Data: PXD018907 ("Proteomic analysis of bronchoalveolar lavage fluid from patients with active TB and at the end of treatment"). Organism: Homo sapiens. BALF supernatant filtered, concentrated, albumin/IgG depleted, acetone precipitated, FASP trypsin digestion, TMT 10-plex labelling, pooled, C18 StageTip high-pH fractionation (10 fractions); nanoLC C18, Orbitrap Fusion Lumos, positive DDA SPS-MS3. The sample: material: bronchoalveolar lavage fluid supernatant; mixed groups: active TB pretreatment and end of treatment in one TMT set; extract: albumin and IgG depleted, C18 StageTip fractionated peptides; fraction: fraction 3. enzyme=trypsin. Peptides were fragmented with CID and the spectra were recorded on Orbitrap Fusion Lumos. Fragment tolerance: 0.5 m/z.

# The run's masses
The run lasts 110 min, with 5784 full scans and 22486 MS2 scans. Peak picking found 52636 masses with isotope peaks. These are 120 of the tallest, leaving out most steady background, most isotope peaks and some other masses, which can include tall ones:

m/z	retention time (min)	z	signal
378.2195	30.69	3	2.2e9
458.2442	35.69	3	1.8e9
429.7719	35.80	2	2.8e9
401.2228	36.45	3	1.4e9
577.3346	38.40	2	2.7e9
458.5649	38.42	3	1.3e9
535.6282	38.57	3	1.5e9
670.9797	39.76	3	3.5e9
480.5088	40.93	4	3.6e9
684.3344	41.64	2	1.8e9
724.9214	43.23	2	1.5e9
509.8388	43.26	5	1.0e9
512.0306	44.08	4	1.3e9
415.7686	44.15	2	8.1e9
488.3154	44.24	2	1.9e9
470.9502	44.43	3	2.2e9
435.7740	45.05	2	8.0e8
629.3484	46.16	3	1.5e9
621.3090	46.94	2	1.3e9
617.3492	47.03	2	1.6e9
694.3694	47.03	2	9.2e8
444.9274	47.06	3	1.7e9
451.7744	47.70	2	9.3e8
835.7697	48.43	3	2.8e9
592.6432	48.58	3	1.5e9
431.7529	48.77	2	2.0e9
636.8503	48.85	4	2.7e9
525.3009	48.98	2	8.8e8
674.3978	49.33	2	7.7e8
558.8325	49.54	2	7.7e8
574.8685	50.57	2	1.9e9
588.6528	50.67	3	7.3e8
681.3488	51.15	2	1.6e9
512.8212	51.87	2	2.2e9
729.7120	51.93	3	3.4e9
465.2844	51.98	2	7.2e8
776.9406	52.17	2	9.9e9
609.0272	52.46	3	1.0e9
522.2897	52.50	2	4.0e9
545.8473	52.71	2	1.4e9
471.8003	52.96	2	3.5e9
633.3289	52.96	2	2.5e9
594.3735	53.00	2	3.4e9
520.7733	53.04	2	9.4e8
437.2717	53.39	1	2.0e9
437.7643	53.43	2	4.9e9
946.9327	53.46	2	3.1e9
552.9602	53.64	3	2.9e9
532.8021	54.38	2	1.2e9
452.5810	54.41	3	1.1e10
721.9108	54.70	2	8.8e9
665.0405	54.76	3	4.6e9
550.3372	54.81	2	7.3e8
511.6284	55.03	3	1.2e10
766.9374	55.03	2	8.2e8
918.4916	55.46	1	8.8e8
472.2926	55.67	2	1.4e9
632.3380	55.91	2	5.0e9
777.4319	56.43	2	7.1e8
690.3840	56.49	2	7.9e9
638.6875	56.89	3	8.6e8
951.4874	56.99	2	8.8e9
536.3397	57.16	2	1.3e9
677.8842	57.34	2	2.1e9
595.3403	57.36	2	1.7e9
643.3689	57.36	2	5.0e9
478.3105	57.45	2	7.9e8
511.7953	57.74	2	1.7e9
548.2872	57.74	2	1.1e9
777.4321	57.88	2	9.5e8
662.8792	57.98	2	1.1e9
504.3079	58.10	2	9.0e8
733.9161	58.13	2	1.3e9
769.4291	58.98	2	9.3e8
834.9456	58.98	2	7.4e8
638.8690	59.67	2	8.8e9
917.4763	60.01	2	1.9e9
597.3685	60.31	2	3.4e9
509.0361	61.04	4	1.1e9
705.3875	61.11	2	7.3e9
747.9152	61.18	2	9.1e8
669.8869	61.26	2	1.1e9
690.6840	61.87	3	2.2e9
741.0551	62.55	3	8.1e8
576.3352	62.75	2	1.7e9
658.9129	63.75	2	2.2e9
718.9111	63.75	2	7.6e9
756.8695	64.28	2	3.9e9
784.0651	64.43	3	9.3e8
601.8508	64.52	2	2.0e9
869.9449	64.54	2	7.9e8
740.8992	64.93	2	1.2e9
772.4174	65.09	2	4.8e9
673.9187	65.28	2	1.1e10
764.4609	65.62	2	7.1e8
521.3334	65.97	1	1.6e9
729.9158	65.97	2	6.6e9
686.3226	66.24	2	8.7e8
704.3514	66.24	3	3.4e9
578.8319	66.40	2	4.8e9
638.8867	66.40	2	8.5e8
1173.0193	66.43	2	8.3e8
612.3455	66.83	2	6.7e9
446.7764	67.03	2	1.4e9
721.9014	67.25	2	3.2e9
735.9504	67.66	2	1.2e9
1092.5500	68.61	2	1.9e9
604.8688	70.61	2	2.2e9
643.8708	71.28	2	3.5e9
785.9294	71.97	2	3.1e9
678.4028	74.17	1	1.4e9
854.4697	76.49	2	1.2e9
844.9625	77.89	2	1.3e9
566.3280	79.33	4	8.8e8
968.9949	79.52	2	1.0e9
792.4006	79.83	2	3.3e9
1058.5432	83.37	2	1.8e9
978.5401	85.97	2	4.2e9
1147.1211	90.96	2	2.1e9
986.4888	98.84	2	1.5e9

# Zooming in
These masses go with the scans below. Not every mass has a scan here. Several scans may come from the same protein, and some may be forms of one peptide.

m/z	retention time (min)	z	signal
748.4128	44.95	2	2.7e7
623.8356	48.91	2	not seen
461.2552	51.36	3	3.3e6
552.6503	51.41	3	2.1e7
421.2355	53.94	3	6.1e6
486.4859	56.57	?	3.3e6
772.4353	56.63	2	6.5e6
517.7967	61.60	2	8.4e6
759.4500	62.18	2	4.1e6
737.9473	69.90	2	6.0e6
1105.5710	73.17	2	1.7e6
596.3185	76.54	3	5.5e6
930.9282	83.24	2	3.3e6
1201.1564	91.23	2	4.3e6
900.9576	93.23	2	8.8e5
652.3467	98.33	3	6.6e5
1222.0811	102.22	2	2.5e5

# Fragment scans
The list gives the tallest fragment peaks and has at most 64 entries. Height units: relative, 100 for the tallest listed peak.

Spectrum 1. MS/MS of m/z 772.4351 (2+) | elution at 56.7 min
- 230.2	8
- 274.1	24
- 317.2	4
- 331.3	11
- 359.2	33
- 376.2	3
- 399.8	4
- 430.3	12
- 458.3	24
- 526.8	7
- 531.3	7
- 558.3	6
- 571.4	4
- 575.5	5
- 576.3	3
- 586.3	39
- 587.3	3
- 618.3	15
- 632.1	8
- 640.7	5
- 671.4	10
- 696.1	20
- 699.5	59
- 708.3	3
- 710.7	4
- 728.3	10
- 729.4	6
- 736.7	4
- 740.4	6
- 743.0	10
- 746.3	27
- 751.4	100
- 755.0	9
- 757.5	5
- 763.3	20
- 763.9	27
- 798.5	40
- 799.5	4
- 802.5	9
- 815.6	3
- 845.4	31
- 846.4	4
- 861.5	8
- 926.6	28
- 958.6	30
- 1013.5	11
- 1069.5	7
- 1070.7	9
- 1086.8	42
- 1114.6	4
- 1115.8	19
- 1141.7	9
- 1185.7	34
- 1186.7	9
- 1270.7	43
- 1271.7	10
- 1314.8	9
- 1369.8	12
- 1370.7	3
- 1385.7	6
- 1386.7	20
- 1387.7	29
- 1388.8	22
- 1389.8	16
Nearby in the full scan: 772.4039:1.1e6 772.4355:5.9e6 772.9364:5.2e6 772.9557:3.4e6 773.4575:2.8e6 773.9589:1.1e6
Identified fragments: [(699.5, "b4"), (1270.7, "b10"), (1086.8, "y10"), (798.5, "b5"), (586.3, "b3"), (1185.7, "y11"), (359.2, "b1"), (845.4, "y8"), (958.6, "y9"), (926.6, "b6"), (746.3, "y7"), (274.1, "y2"), (458.3, "b2"), (763.3, "precursor-H2O(2+)"), (618.3, "y6"), (430.3, "a2"), (1369.8, "b11"), (331.3, "a1"), (1013.5, "b7"), (728.3, "y7-H2O"), (1271.7, "b10 iso1"), (671.4, "a4"), (1141.7, "b9"), (1070.7, "b8"), (1186.7, "y11 iso1"), (531.3, "y5"), (1069.5, "y10-NH3"), (558.3, "a3"), (799.5, "b5 iso1"), (846.4, "y8 iso1"), (1370.7, "b11 iso1"), (587.3, "b3 iso1")]
Suggested sequence: (+229.16)-Q(+0.98)VQLVQSGAEVR (0.99)
Source protein: Immunoglobulin epsilon heavy chain (P0DOX4)

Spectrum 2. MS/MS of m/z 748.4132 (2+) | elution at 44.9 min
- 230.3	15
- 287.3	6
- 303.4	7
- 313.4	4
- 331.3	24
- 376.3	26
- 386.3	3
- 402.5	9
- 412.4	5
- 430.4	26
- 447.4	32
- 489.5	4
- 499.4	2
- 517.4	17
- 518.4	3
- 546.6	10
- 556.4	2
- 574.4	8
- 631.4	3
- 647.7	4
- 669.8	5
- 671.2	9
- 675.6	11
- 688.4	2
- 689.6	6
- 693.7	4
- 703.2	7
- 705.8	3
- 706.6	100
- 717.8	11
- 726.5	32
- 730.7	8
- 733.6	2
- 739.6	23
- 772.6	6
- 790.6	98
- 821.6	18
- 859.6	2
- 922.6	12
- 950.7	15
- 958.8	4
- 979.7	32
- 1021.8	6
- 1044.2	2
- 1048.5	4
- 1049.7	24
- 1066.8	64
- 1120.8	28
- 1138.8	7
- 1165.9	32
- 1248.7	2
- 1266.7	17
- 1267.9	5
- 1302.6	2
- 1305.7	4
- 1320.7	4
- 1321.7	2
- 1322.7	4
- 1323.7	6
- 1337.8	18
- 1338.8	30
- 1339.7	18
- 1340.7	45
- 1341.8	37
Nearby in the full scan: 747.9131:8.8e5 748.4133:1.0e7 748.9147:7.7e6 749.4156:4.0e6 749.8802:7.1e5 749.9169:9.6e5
Identified fragments: [(706.6, "y4"), (790.6, "b6"), (1066.8, "y8"), (1165.9, "y9"), (447.4, "y2"), (979.7, "y7"), (1120.8, "b9"), (376.3, "y1"), (430.4, "b2"), (331.3, "b1"), (1049.7, "b8"), (739.6, "precursor-H2O(2+)"), (821.6, "y5"), (517.4, "b3"), (950.7, "b7"), (922.6, "y6"), (675.6, "b5"), (546.6, "y3"), (402.5, "a2"), (574.4, "b4"), (303.4, "a1"), (772.6, "b6-H2O"), (689.6, "y4-NH3"), (412.4, "b2-H2O"), (647.7, "a5"), (489.5, "a3"), (518.4, "b3 iso1"), (556.4, "b4-H2O"), (499.4, "b3-H2O"), (688.4, "y4-H2O")]
Suggested sequence: (+229.16)-TVSGTDC(+57.02)VAK(+229.16) (0.99)
Source protein: Alpha-2-HS-glycoprotein (AHSG, P02765)

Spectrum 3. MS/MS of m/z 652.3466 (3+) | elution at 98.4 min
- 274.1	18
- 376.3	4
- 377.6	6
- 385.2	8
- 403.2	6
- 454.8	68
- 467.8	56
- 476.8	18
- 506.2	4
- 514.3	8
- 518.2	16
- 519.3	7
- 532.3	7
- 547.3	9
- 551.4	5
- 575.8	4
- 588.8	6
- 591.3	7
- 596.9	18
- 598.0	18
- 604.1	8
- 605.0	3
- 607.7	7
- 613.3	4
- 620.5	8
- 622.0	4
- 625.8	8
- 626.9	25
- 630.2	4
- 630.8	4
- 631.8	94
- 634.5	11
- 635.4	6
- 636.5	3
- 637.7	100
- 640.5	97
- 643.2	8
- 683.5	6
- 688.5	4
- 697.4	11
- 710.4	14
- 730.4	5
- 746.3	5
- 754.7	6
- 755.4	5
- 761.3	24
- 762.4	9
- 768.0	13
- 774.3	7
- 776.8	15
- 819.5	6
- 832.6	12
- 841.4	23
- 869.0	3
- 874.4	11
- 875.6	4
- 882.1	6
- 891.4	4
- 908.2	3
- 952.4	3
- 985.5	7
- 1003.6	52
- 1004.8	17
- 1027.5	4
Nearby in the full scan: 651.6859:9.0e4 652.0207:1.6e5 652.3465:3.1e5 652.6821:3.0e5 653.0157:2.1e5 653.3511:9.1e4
Identified fragments: no assignments
Suggested sequence: unknown

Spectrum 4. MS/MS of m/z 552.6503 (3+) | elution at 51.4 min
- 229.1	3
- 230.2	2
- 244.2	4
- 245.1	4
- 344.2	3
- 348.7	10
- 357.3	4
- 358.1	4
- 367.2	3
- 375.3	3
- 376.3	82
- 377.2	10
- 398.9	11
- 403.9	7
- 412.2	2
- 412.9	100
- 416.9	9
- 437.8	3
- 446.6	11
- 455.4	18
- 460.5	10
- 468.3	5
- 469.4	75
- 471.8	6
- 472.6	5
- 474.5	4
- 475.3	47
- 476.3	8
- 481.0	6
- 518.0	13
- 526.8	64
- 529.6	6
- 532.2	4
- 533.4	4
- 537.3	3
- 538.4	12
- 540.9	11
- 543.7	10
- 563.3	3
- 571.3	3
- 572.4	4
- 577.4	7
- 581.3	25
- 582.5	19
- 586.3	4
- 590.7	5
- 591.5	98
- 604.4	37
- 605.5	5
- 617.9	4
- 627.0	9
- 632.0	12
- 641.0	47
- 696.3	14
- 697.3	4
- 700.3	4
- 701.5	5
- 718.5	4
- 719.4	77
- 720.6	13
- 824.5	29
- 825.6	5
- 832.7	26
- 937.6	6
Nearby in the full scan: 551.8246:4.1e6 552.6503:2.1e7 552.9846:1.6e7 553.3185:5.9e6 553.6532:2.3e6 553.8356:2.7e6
Identified fragments: [(412.9, "b5(2+)"), (591.5, "b8(2+)"), (376.3, "y1"), (719.4, "y4"), (469.4, "b6(2+)"), (526.8, "b7(2+)"), (475.3, "y2"), (641.0, "b9(2+)"), (604.4, "y3"), (824.5, "b5"), (581.3, "b3"), (696.3, "b4"), (518.0, "b7-H2O(2+)"), (720.6, "y4 iso1"), (538.4, "y7(2+)"), (632.0, "b9-H2O(2+)"), (348.7, "b4(2+)"), (377.2, "y1 iso1"), (460.5, "b6-H2O(2+)"), (416.9, "y5(2+)"), (476.3, "y2 iso1"), (481.0, "y6(2+)"), (937.6, "b6"), (701.5, "y4-H2O"), (468.3, "b2"), (605.5, "y3 iso1"), (825.6, "b5 iso1"), (697.3, "b4 iso1"), (367.2, "b1"), (563.3, "b3-H2O")]
Suggested sequence: (+229.16)-HTLN(+0.98)QIDEVK(+229.16) (0.98)
Source protein: Alpha-2-HS-glycoprotein (AHSG, P02765)

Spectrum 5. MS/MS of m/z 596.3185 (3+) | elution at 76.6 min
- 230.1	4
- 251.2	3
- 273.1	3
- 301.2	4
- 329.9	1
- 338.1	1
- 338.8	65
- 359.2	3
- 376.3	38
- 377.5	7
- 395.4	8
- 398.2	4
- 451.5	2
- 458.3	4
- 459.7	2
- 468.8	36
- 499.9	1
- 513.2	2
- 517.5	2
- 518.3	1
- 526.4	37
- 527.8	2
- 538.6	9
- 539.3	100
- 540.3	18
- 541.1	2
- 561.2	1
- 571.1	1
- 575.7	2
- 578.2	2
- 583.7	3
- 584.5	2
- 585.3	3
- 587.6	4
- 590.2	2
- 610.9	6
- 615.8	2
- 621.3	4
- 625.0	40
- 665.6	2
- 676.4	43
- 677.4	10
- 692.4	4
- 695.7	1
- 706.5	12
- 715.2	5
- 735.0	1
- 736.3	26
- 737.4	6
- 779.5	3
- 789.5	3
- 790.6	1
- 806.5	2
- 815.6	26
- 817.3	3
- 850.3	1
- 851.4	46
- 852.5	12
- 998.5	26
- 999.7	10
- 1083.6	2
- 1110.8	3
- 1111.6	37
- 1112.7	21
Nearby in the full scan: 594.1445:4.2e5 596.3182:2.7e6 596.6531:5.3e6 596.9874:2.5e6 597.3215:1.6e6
Identified fragments: [(539.3, "y2"), (338.8, "y3(2+)"), (851.4, "b5"), (676.4, "y3"), (625.0, "b8(2+)"), (376.3, "y1"), (526.4, "y6(2+)"), (1111.6, "b7"), (468.8, "y5(2+)"), (736.3, "b4"), (998.5, "b6"), (1112.7, "b7 iso1"), (540.3, "y2 iso1"), (706.5, "b9(2+)"), (852.5, "b5 iso1"), (677.4, "y3 iso1"), (999.7, "b6 iso1"), (395.4, "y4(2+)"), (737.4, "b4 iso1"), (621.3, "b3"), (458.3, "b2"), (789.5, "y4"), (359.2, "b1"), (583.7, "y7(2+)"), (615.8, "b8-H2O(2+)"), (790.6, "y4 iso1")]
Suggested sequence: (+229.16)-EVYDDFLHYK(+229.16) (0.99)
Source protein: Dipeptidyl peptidase 1 (CTSC, P53634)

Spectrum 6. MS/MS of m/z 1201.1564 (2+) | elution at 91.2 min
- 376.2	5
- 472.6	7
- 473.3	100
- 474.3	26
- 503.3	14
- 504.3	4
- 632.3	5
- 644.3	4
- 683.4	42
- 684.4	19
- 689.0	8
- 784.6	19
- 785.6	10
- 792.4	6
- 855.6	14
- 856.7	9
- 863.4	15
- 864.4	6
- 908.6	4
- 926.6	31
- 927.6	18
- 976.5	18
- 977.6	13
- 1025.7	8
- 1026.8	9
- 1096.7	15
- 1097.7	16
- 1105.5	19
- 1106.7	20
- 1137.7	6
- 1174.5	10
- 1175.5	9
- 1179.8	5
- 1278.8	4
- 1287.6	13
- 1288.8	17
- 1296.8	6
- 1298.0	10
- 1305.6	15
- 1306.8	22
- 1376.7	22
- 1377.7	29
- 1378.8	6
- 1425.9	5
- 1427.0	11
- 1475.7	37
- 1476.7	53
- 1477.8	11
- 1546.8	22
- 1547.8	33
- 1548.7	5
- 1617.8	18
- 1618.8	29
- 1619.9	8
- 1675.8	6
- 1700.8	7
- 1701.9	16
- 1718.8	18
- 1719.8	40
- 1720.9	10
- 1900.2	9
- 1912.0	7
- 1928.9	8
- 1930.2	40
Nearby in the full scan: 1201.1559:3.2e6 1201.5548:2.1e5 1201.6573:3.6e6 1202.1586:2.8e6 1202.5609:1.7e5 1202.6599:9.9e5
Identified fragments: [(473.3, "y2"), (683.4, "y4"), (1475.7, "b12"), (926.6, "y7"), (474.3, "y2 iso1"), (1546.8, "b13"), (1376.7, "b11"), (784.6, "y5"), (684.4, "y4 iso1"), (1105.5, "b8"), (927.6, "y7 iso1"), (976.5, "b7"), (1617.8, "b14"), (1718.8, "b15"), (863.4, "b6"), (1305.6, "b10"), (1096.7, "y9"), (855.6, "y6"), (503.3, "b3"), (1287.6, "b10-H2O"), (977.6, "b7 iso1"), (785.6, "y5 iso1"), (1174.5, "b9-H2O"), (856.7, "y6 iso1"), (1928.9, "b17"), (1025.7, "y8"), (1700.8, "b15-H2O"), (1912.0, "b17-NH3"), (1296.8, "y11"), (792.4, "b5"), (864.4, "b6 iso1"), (1425.9, "y12"), (632.3, "b4"), (376.2, "y1"), (908.6, "y7-H2O"), (504.3, "b3 iso1"), (1278.8, "y11-H2O")]
Suggested sequence: (+229.16)-GTDEC(+57.02)AIESIAVAATPIPK(+229.16) (0.99)
Source protein: Dipeptidyl peptidase 1 (CTSC, P53634)

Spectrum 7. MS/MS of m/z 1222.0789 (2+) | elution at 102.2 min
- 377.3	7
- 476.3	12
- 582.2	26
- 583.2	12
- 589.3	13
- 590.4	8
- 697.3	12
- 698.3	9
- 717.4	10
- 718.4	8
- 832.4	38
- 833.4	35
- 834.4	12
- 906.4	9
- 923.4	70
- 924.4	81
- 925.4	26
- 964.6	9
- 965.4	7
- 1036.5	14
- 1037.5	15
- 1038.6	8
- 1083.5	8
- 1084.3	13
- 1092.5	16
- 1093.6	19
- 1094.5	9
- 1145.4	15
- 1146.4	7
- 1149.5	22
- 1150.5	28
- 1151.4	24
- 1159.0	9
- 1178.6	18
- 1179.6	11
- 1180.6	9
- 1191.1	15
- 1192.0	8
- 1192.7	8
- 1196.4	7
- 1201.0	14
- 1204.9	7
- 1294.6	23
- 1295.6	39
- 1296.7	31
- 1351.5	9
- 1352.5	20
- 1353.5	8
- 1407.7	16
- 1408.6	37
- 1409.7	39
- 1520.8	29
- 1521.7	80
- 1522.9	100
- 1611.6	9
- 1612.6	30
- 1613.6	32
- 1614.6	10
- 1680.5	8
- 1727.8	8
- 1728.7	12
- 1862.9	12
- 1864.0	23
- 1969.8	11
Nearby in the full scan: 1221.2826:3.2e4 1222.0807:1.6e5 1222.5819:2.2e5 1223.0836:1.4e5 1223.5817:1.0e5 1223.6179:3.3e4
Identified fragments: [(923.4, "y7"), (832.4, "b5"), (1520.8, "b11"), (582.2, "y4"), (1294.6, "b9"), (1149.5, "y9"), (1092.5, "b7"), (1407.7, "b10"), (1036.5, "y8"), (589.3, "b3"), (697.3, "y5"), (583.2, "y4 iso1"), (476.3, "b2"), (717.4, "b4"), (906.4, "y7-NH3"), (1351.5, "y11"), (1611.6, "y13"), (377.3, "b1")]
Suggested sequence: (+229.16)-FVLQDMESDIIPEDYDER (0.99)
Source protein: Src kinase-associated phosphoprotein 2 (SKAP2, O75563)

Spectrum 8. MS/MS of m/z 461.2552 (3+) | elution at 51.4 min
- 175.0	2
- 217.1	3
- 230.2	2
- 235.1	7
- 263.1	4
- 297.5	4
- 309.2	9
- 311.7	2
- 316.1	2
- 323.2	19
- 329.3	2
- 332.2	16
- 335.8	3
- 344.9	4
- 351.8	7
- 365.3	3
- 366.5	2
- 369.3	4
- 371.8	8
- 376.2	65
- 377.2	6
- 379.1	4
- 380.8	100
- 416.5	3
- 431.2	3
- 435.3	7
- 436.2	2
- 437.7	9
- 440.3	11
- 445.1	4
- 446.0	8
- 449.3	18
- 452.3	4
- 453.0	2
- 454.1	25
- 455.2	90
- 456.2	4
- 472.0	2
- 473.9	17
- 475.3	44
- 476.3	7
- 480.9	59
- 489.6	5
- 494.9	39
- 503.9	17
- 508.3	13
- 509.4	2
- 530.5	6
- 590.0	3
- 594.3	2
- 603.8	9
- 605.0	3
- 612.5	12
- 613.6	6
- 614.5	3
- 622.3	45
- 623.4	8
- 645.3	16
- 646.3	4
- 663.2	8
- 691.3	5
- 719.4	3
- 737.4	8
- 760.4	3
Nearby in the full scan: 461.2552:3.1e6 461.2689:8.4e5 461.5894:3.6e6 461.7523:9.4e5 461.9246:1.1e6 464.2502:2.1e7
Identified fragments: [(380.8, "b4(2+)"), (455.2, "precursor-H2O(3+)"), (376.2, "y1"), (622.3, "y3"), (475.3, "y2"), (454.1, "b5(2+)"), (323.2, "b3(2+)"), (503.9, "b6(2+)"), (645.3, "b3"), (508.3, "b2"), (437.7, "y5(2+)"), (623.4, "y3 iso1"), (737.4, "y4"), (476.3, "y2 iso1"), (377.2, "y1 iso1"), (369.3, "y4(2+)"), (646.3, "b3 iso1"), (365.3, "a1"), (760.4, "b4"), (509.4, "b2 iso1")]
Suggested sequence: (+229.16)-YDHN(+0.98)FVK(+229.16) (0.99)
Source protein: Dipeptidyl peptidase 1 (CTSC, P53634)

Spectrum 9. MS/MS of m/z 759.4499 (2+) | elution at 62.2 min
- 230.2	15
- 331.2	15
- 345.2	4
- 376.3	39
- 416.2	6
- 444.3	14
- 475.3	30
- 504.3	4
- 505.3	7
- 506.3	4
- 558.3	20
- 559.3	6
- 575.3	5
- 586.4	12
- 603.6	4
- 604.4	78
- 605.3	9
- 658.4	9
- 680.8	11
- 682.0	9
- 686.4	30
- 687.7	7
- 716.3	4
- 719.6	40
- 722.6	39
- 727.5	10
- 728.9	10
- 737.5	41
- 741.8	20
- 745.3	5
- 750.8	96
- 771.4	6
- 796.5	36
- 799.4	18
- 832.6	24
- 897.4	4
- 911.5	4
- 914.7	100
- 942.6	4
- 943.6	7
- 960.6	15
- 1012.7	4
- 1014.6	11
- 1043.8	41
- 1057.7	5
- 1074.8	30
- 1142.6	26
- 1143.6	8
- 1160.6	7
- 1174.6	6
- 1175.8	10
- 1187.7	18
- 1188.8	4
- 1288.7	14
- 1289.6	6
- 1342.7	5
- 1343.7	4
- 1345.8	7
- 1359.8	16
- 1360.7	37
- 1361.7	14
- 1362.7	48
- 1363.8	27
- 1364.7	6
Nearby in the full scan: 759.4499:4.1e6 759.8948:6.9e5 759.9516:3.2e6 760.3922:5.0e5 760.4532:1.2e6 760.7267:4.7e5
Against scan 4, the neutral mass is about 138.04 Da lighter. Recurring here: scan 4's y1, y2, y3 and y4. Shifted by that mass: that scan's b4 to 558.3 (b3 here), b5 to 686.4 (b4 here), b6 to 799.4 (b5 here).
Identified fragments: [(914.7, "b6"), (750.8, "precursor-H2O(2+)"), (604.4, "y3"), (719.6, "y4"), (376.3, "y1"), (1074.8, "y7"), (686.4, "b4"), (475.3, "y2"), (1142.6, "b8"), (832.6, "y5"), (558.3, "b3"), (1187.7, "y8"), (799.4, "b5"), (960.6, "y6"), (331.2, "b1"), (444.3, "b2"), (586.4, "y3-H2O"), (605.3, "y3 iso1"), (658.4, "a4"), (1143.6, "b8 iso1"), (943.6, "y6-NH3"), (559.3, "b3 iso1"), (416.2, "a2"), (1057.7, "y7-NH3"), (942.6, "y6-H2O"), (897.4, "b6-NH3"), (1188.8, "y8 iso1")]
Suggested sequence: (+229.16)-TLNQIDEVK(+229.16) (0.99)
Source protein: Alpha-2-HS-glycoprotein (AHSG, P02765)

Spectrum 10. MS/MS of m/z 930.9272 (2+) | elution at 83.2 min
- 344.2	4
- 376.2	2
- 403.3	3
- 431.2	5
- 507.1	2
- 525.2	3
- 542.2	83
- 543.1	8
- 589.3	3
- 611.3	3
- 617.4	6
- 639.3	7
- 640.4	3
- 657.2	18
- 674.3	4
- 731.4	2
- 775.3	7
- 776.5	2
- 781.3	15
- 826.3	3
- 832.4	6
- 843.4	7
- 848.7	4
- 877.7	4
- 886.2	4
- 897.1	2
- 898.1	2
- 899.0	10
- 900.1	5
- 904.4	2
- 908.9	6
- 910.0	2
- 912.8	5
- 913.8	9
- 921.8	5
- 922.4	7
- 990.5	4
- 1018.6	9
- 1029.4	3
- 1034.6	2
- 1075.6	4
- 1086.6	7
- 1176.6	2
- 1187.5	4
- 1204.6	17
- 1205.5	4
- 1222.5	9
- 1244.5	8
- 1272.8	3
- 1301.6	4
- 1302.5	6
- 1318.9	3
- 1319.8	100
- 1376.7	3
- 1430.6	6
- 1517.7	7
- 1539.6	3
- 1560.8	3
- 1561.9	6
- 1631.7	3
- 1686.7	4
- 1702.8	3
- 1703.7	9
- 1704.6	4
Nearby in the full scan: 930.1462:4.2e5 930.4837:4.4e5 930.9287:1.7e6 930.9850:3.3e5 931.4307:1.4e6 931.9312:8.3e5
Identified fragments: [(1319.8, "b10"), (542.2, "y4"), (657.2, "y5"), (1204.6, "b9"), (1018.6, "b7"), (543.1, "y4 iso1"), (1244.5, "y11"), (775.3, "b5"), (1517.7, "y13"), (639.3, "y5-H2O"), (843.4, "y7"), (1086.6, "y9"), (832.4, "b6"), (617.4, "b3"), (1302.5, "b10-NH3"), (1430.6, "y12"), (431.2, "b2"), (1075.6, "b8"), (674.3, "b4"), (1301.6, "b10-H2O"), (990.5, "a7"), (1205.5, "b9 iso1"), (1686.7, "b13"), (344.2, "b1"), (826.3, "y7-NH3"), (1029.4, "y8"), (525.2, "y4-NH3"), (1376.7, "b11"), (403.3, "a2"), (1539.6, "b12"), (589.3, "a3"), (1176.6, "a9"), (776.5, "b5 iso1")]
Suggested sequence: (+229.16)-NSWGTGWGEN(+0.98)GYFR (0.99)
Source protein: Dipeptidyl peptidase 1 (CTSC, P53634)

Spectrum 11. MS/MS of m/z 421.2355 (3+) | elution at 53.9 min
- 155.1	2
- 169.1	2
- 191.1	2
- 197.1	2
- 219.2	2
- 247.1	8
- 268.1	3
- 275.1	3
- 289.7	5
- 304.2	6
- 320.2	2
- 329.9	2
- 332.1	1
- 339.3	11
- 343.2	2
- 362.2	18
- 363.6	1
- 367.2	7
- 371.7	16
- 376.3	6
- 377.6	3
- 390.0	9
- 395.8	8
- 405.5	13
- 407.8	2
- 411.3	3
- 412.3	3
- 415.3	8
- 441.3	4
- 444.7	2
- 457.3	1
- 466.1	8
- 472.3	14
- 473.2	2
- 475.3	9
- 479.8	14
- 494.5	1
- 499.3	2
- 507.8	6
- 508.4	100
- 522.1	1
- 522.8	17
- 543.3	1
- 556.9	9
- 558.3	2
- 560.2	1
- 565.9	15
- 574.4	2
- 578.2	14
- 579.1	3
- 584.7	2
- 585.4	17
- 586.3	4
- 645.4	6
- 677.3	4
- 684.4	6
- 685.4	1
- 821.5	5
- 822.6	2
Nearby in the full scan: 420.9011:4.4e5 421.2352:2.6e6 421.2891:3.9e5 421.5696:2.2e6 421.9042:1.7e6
Identified fragments: [(508.4, "b7(2+)"), (585.4, "b3"), (371.7, "b8(3+)"), (578.2, "y5"), (479.8, "b6(2+)"), (472.3, "b2"), (339.3, "y6(2+)"), (556.9, "b8(2+)"), (395.8, "y7(2+)"), (247.1, "y2"), (304.2, "y3"), (684.4, "b4"), (289.7, "y5(2+)"), (821.5, "b5"), (677.3, "y6"), (441.3, "y4"), (586.3, "b3 iso1"), (411.3, "b5(2+)"), (579.1, "y5 iso1"), (499.3, "b7-H2O(2+)"), (473.2, "b2 iso1"), (822.6, "b5 iso1"), (685.4, "b4 iso1")]
Suggested sequence: (+229.16)-LELVHHGPM (0.99)
Source protein: Dipeptidyl peptidase 1 (CTSC, P53634)

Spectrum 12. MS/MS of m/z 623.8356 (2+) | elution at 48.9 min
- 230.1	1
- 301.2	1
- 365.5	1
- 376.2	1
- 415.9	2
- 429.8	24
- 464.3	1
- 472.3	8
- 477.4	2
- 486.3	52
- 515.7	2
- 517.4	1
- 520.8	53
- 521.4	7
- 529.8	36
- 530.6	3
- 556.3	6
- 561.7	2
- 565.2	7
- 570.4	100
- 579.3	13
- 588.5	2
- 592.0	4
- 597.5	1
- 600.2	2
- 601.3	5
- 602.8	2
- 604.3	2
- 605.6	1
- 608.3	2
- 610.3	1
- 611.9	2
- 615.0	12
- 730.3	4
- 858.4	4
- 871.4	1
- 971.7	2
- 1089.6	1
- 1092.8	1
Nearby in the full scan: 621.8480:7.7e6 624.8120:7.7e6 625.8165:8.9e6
Identified fragments: [(570.4, "b8-H2O(2+)"), (520.8, "b7-H2O(2+)"), (486.3, "b6(2+)"), (529.8, "b7(2+)"), (429.8, "b5(2+)"), (579.3, "b8(2+)"), (615.0, "precursor-H2O(2+)"), (601.3, "b3"), (730.3, "b4"), (858.4, "b5"), (971.7, "b6")]
Suggested sequence: (+229.16)-AYHEQLSVA (0.99)
Source protein: Tubulin alpha-1A chain (TUBA1A, Q71U36) (or a close relative)

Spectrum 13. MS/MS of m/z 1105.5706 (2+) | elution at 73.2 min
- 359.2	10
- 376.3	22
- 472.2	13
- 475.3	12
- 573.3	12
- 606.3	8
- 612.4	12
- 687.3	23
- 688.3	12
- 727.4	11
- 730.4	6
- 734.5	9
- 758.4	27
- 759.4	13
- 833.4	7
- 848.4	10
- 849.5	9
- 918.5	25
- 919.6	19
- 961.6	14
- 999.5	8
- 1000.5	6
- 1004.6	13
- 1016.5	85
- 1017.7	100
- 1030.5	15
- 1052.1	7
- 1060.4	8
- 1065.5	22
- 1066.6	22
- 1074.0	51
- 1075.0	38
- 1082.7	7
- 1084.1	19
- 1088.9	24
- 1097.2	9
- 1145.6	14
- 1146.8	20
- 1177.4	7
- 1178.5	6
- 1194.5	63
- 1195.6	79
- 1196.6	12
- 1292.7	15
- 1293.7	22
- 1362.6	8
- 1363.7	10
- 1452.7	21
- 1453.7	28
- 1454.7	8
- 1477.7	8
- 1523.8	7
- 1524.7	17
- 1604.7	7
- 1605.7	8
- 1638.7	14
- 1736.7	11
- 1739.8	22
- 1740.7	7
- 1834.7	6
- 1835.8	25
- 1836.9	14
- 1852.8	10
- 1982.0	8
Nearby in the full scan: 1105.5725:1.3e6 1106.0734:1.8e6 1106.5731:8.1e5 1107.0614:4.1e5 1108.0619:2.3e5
Identified fragments: [(1016.5, "y7"), (1194.5, "b8"), (758.4, "b5"), (918.5, "b6"), (687.3, "b4"), (376.3, "y1"), (1065.5, "b7"), (1452.7, "y10"), (1292.7, "y9"), (1145.6, "y8"), (472.2, "b2"), (759.4, "b5 iso1"), (573.3, "b3"), (688.3, "b4 iso1"), (475.3, "y2"), (848.4, "y5"), (359.2, "b1"), (734.5, "y4"), (999.5, "y7-NH3"), (1605.7, "b12 iso1"), (606.3, "y3"), (1362.6, "b10"), (1523.8, "y11"), (1177.4, "b8-NH3"), (1604.7, "b12"), (1000.5, "y7-NH3 iso1"), (1178.5, "b8-NH3 iso1"), (730.4, "a5")]
Suggested sequence: (+229.16)-EITNAC(+57.02)FEPANQMVK(+229.16) (0.99)
Source protein: Tubulin alpha-1A chain (TUBA1A, Q71U36) (or a close relative)

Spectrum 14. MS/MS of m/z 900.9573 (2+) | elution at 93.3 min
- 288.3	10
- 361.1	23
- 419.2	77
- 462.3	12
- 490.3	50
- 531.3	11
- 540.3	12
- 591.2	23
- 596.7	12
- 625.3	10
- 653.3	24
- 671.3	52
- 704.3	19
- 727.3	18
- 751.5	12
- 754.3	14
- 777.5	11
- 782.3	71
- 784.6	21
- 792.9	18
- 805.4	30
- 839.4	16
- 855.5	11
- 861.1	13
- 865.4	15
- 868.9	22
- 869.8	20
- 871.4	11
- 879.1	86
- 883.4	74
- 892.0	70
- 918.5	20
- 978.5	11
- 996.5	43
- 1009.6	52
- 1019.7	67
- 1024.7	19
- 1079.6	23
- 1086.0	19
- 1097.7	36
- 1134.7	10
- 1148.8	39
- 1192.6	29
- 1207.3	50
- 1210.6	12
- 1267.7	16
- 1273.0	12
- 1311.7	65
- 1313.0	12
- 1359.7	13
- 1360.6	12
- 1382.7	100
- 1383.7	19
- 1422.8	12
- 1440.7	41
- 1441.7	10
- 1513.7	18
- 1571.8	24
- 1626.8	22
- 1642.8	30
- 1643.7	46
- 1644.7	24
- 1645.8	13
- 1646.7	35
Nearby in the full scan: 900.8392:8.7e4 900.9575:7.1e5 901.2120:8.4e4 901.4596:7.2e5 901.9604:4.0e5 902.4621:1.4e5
Identified fragments: [(1382.7, "b10"), (419.2, "y3"), (883.4, "b5"), (782.3, "b4"), (892.0, "precursor-H2O(2+)"), (1019.7, "y9"), (1311.7, "y11"), (490.3, "b2"), (996.5, "b6"), (1440.7, "y12"), (1097.7, "b7"), (805.4, "y7"), (1192.6, "b8-H2O"), (653.3, "b3"), (361.1, "b1"), (591.2, "y5"), (1079.6, "b7-H2O"), (1626.8, "b12"), (918.5, "y8"), (1383.7, "b10 iso1"), (704.3, "y6"), (1513.7, "b11"), (1267.7, "b9"), (865.4, "b5-H2O"), (754.3, "a4"), (462.3, "a2"), (1210.6, "b8"), (1422.8, "y12-H2O"), (978.5, "b6-H2O"), (855.5, "a5"), (288.3, "y2"), (1441.7, "y12 iso1"), (625.3, "a3")]
Suggested sequence: (+229.16)-MEYETLTLGDMIR (0.99)
Source protein: Dipeptidyl peptidase 1 (CTSC, P53634)

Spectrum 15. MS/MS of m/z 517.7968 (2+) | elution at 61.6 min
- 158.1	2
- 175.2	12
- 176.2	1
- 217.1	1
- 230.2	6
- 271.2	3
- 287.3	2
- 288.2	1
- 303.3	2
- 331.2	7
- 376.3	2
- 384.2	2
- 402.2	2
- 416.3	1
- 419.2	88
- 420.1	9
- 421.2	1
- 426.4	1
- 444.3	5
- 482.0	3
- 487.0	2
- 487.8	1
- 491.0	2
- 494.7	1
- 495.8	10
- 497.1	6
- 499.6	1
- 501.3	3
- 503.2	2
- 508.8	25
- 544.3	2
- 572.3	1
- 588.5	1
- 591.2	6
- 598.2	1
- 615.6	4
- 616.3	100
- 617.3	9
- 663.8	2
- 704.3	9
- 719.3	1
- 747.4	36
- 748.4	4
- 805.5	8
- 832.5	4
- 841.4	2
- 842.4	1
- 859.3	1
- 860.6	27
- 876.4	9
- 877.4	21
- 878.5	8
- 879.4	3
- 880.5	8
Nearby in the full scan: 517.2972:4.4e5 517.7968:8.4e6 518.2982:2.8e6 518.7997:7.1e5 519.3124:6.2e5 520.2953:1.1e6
Relative to scan 14, this peptide measures about 766.32 Da lighter. Recurring here: that scan's y3, y5 and y6. Shifted by that mass: that scan's b7 to 331.2 (b1 here), b8 to 444.3 (b2 here), b9 to 501.3 (b3 here), b10 to 616.3 (b4 here), b11 to 747.4 (b5 here).
Identified fragments: [(616.3, "b4"), (419.2, "y3"), (747.4, "b5"), (860.6, "b6"), (508.8, "precursor-H2O(2+)"), (175.2, "y1"), (420.1, "y3 iso1"), (617.3, "b4 iso1"), (704.3, "y6"), (331.2, "b1"), (591.2, "y5"), (444.3, "b2"), (832.5, "a6"), (748.4, "b5 iso1"), (271.2, "y2-NH3"), (501.3, "b3"), (402.2, "y3-NH3"), (158.1, "y1-NH3")]
Suggested sequence: (+229.16)-TLGDMIR (0.99)
Source protein: Dipeptidyl peptidase 1 (CTSC, P53634)

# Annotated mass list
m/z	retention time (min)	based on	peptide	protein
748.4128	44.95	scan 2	(+229.16)-TVSGTDC(+57.02)VAK(+229.16)	AHSG
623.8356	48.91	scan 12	(+229.16)-AYHEQLSVA	TUBA1A (or a close relative)
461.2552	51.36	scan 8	(+229.16)-YDHN(+0.98)FVK(+229.16)	CTSC
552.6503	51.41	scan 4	(+229.16)-HTLN(+0.98)QIDEVK(+229.16)	AHSG
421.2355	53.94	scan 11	(+229.16)-LELVHHGPM	CTSC
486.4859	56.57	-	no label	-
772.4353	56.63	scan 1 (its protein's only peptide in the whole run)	(+229.16)-Q(+0.98)VQLVQSGAEVR	Immunoglobulin epsilon heavy chain (P0DOX4) (rests on one peptide)
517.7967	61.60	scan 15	(+229.16)-TLGDMIR	CTSC
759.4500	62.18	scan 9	(+229.16)-TLNQIDEVK(+229.16)	AHSG
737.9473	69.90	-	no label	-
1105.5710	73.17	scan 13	(+229.16)-EITNAC(+57.02)FEPANQMVK(+229.16)	TUBA1A (or a close relative)
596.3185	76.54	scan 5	(+229.16)-EVYDDFLHYK(+229.16)	CTSC
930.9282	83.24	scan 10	(+229.16)-NSWGTGWGEN(+0.98)GYFR	CTSC
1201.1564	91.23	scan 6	(+229.16)-GTDEC(+57.02)AIESIAVAATPIPK(+229.16)	CTSC
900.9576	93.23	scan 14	(+229.16)-MEYETLTLGDMIR	CTSC
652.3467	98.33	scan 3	no label	-
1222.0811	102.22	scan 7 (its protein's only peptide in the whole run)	(+229.16)-FVLQDMESDIIPEDYDER	SKAP2 (rests on one peptide)

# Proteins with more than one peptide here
- Scans 2, 4 and 9: 3 peptides of Alpha-2-HS-glycoprotein (AHSG, P02765). These scans cover residues 58-67 and 202-211 of its 367 residues.
- Scans 5, 6, 8, 10, 11, 14 and 15: 7 peptides of Dipeptidyl peptidase 1 (CTSC, P53634). These scans cover residues 170-176, 191-203, 362-370, 375-384, 427-440 and 444-462 of its 463 residues.
- Scans 12 and 13: 2 peptides of Tubulin alpha-1A chain (TUBA1A, Q71U36). These scans cover residues 281-304 of its 451 residues. Each could also come from a close relative.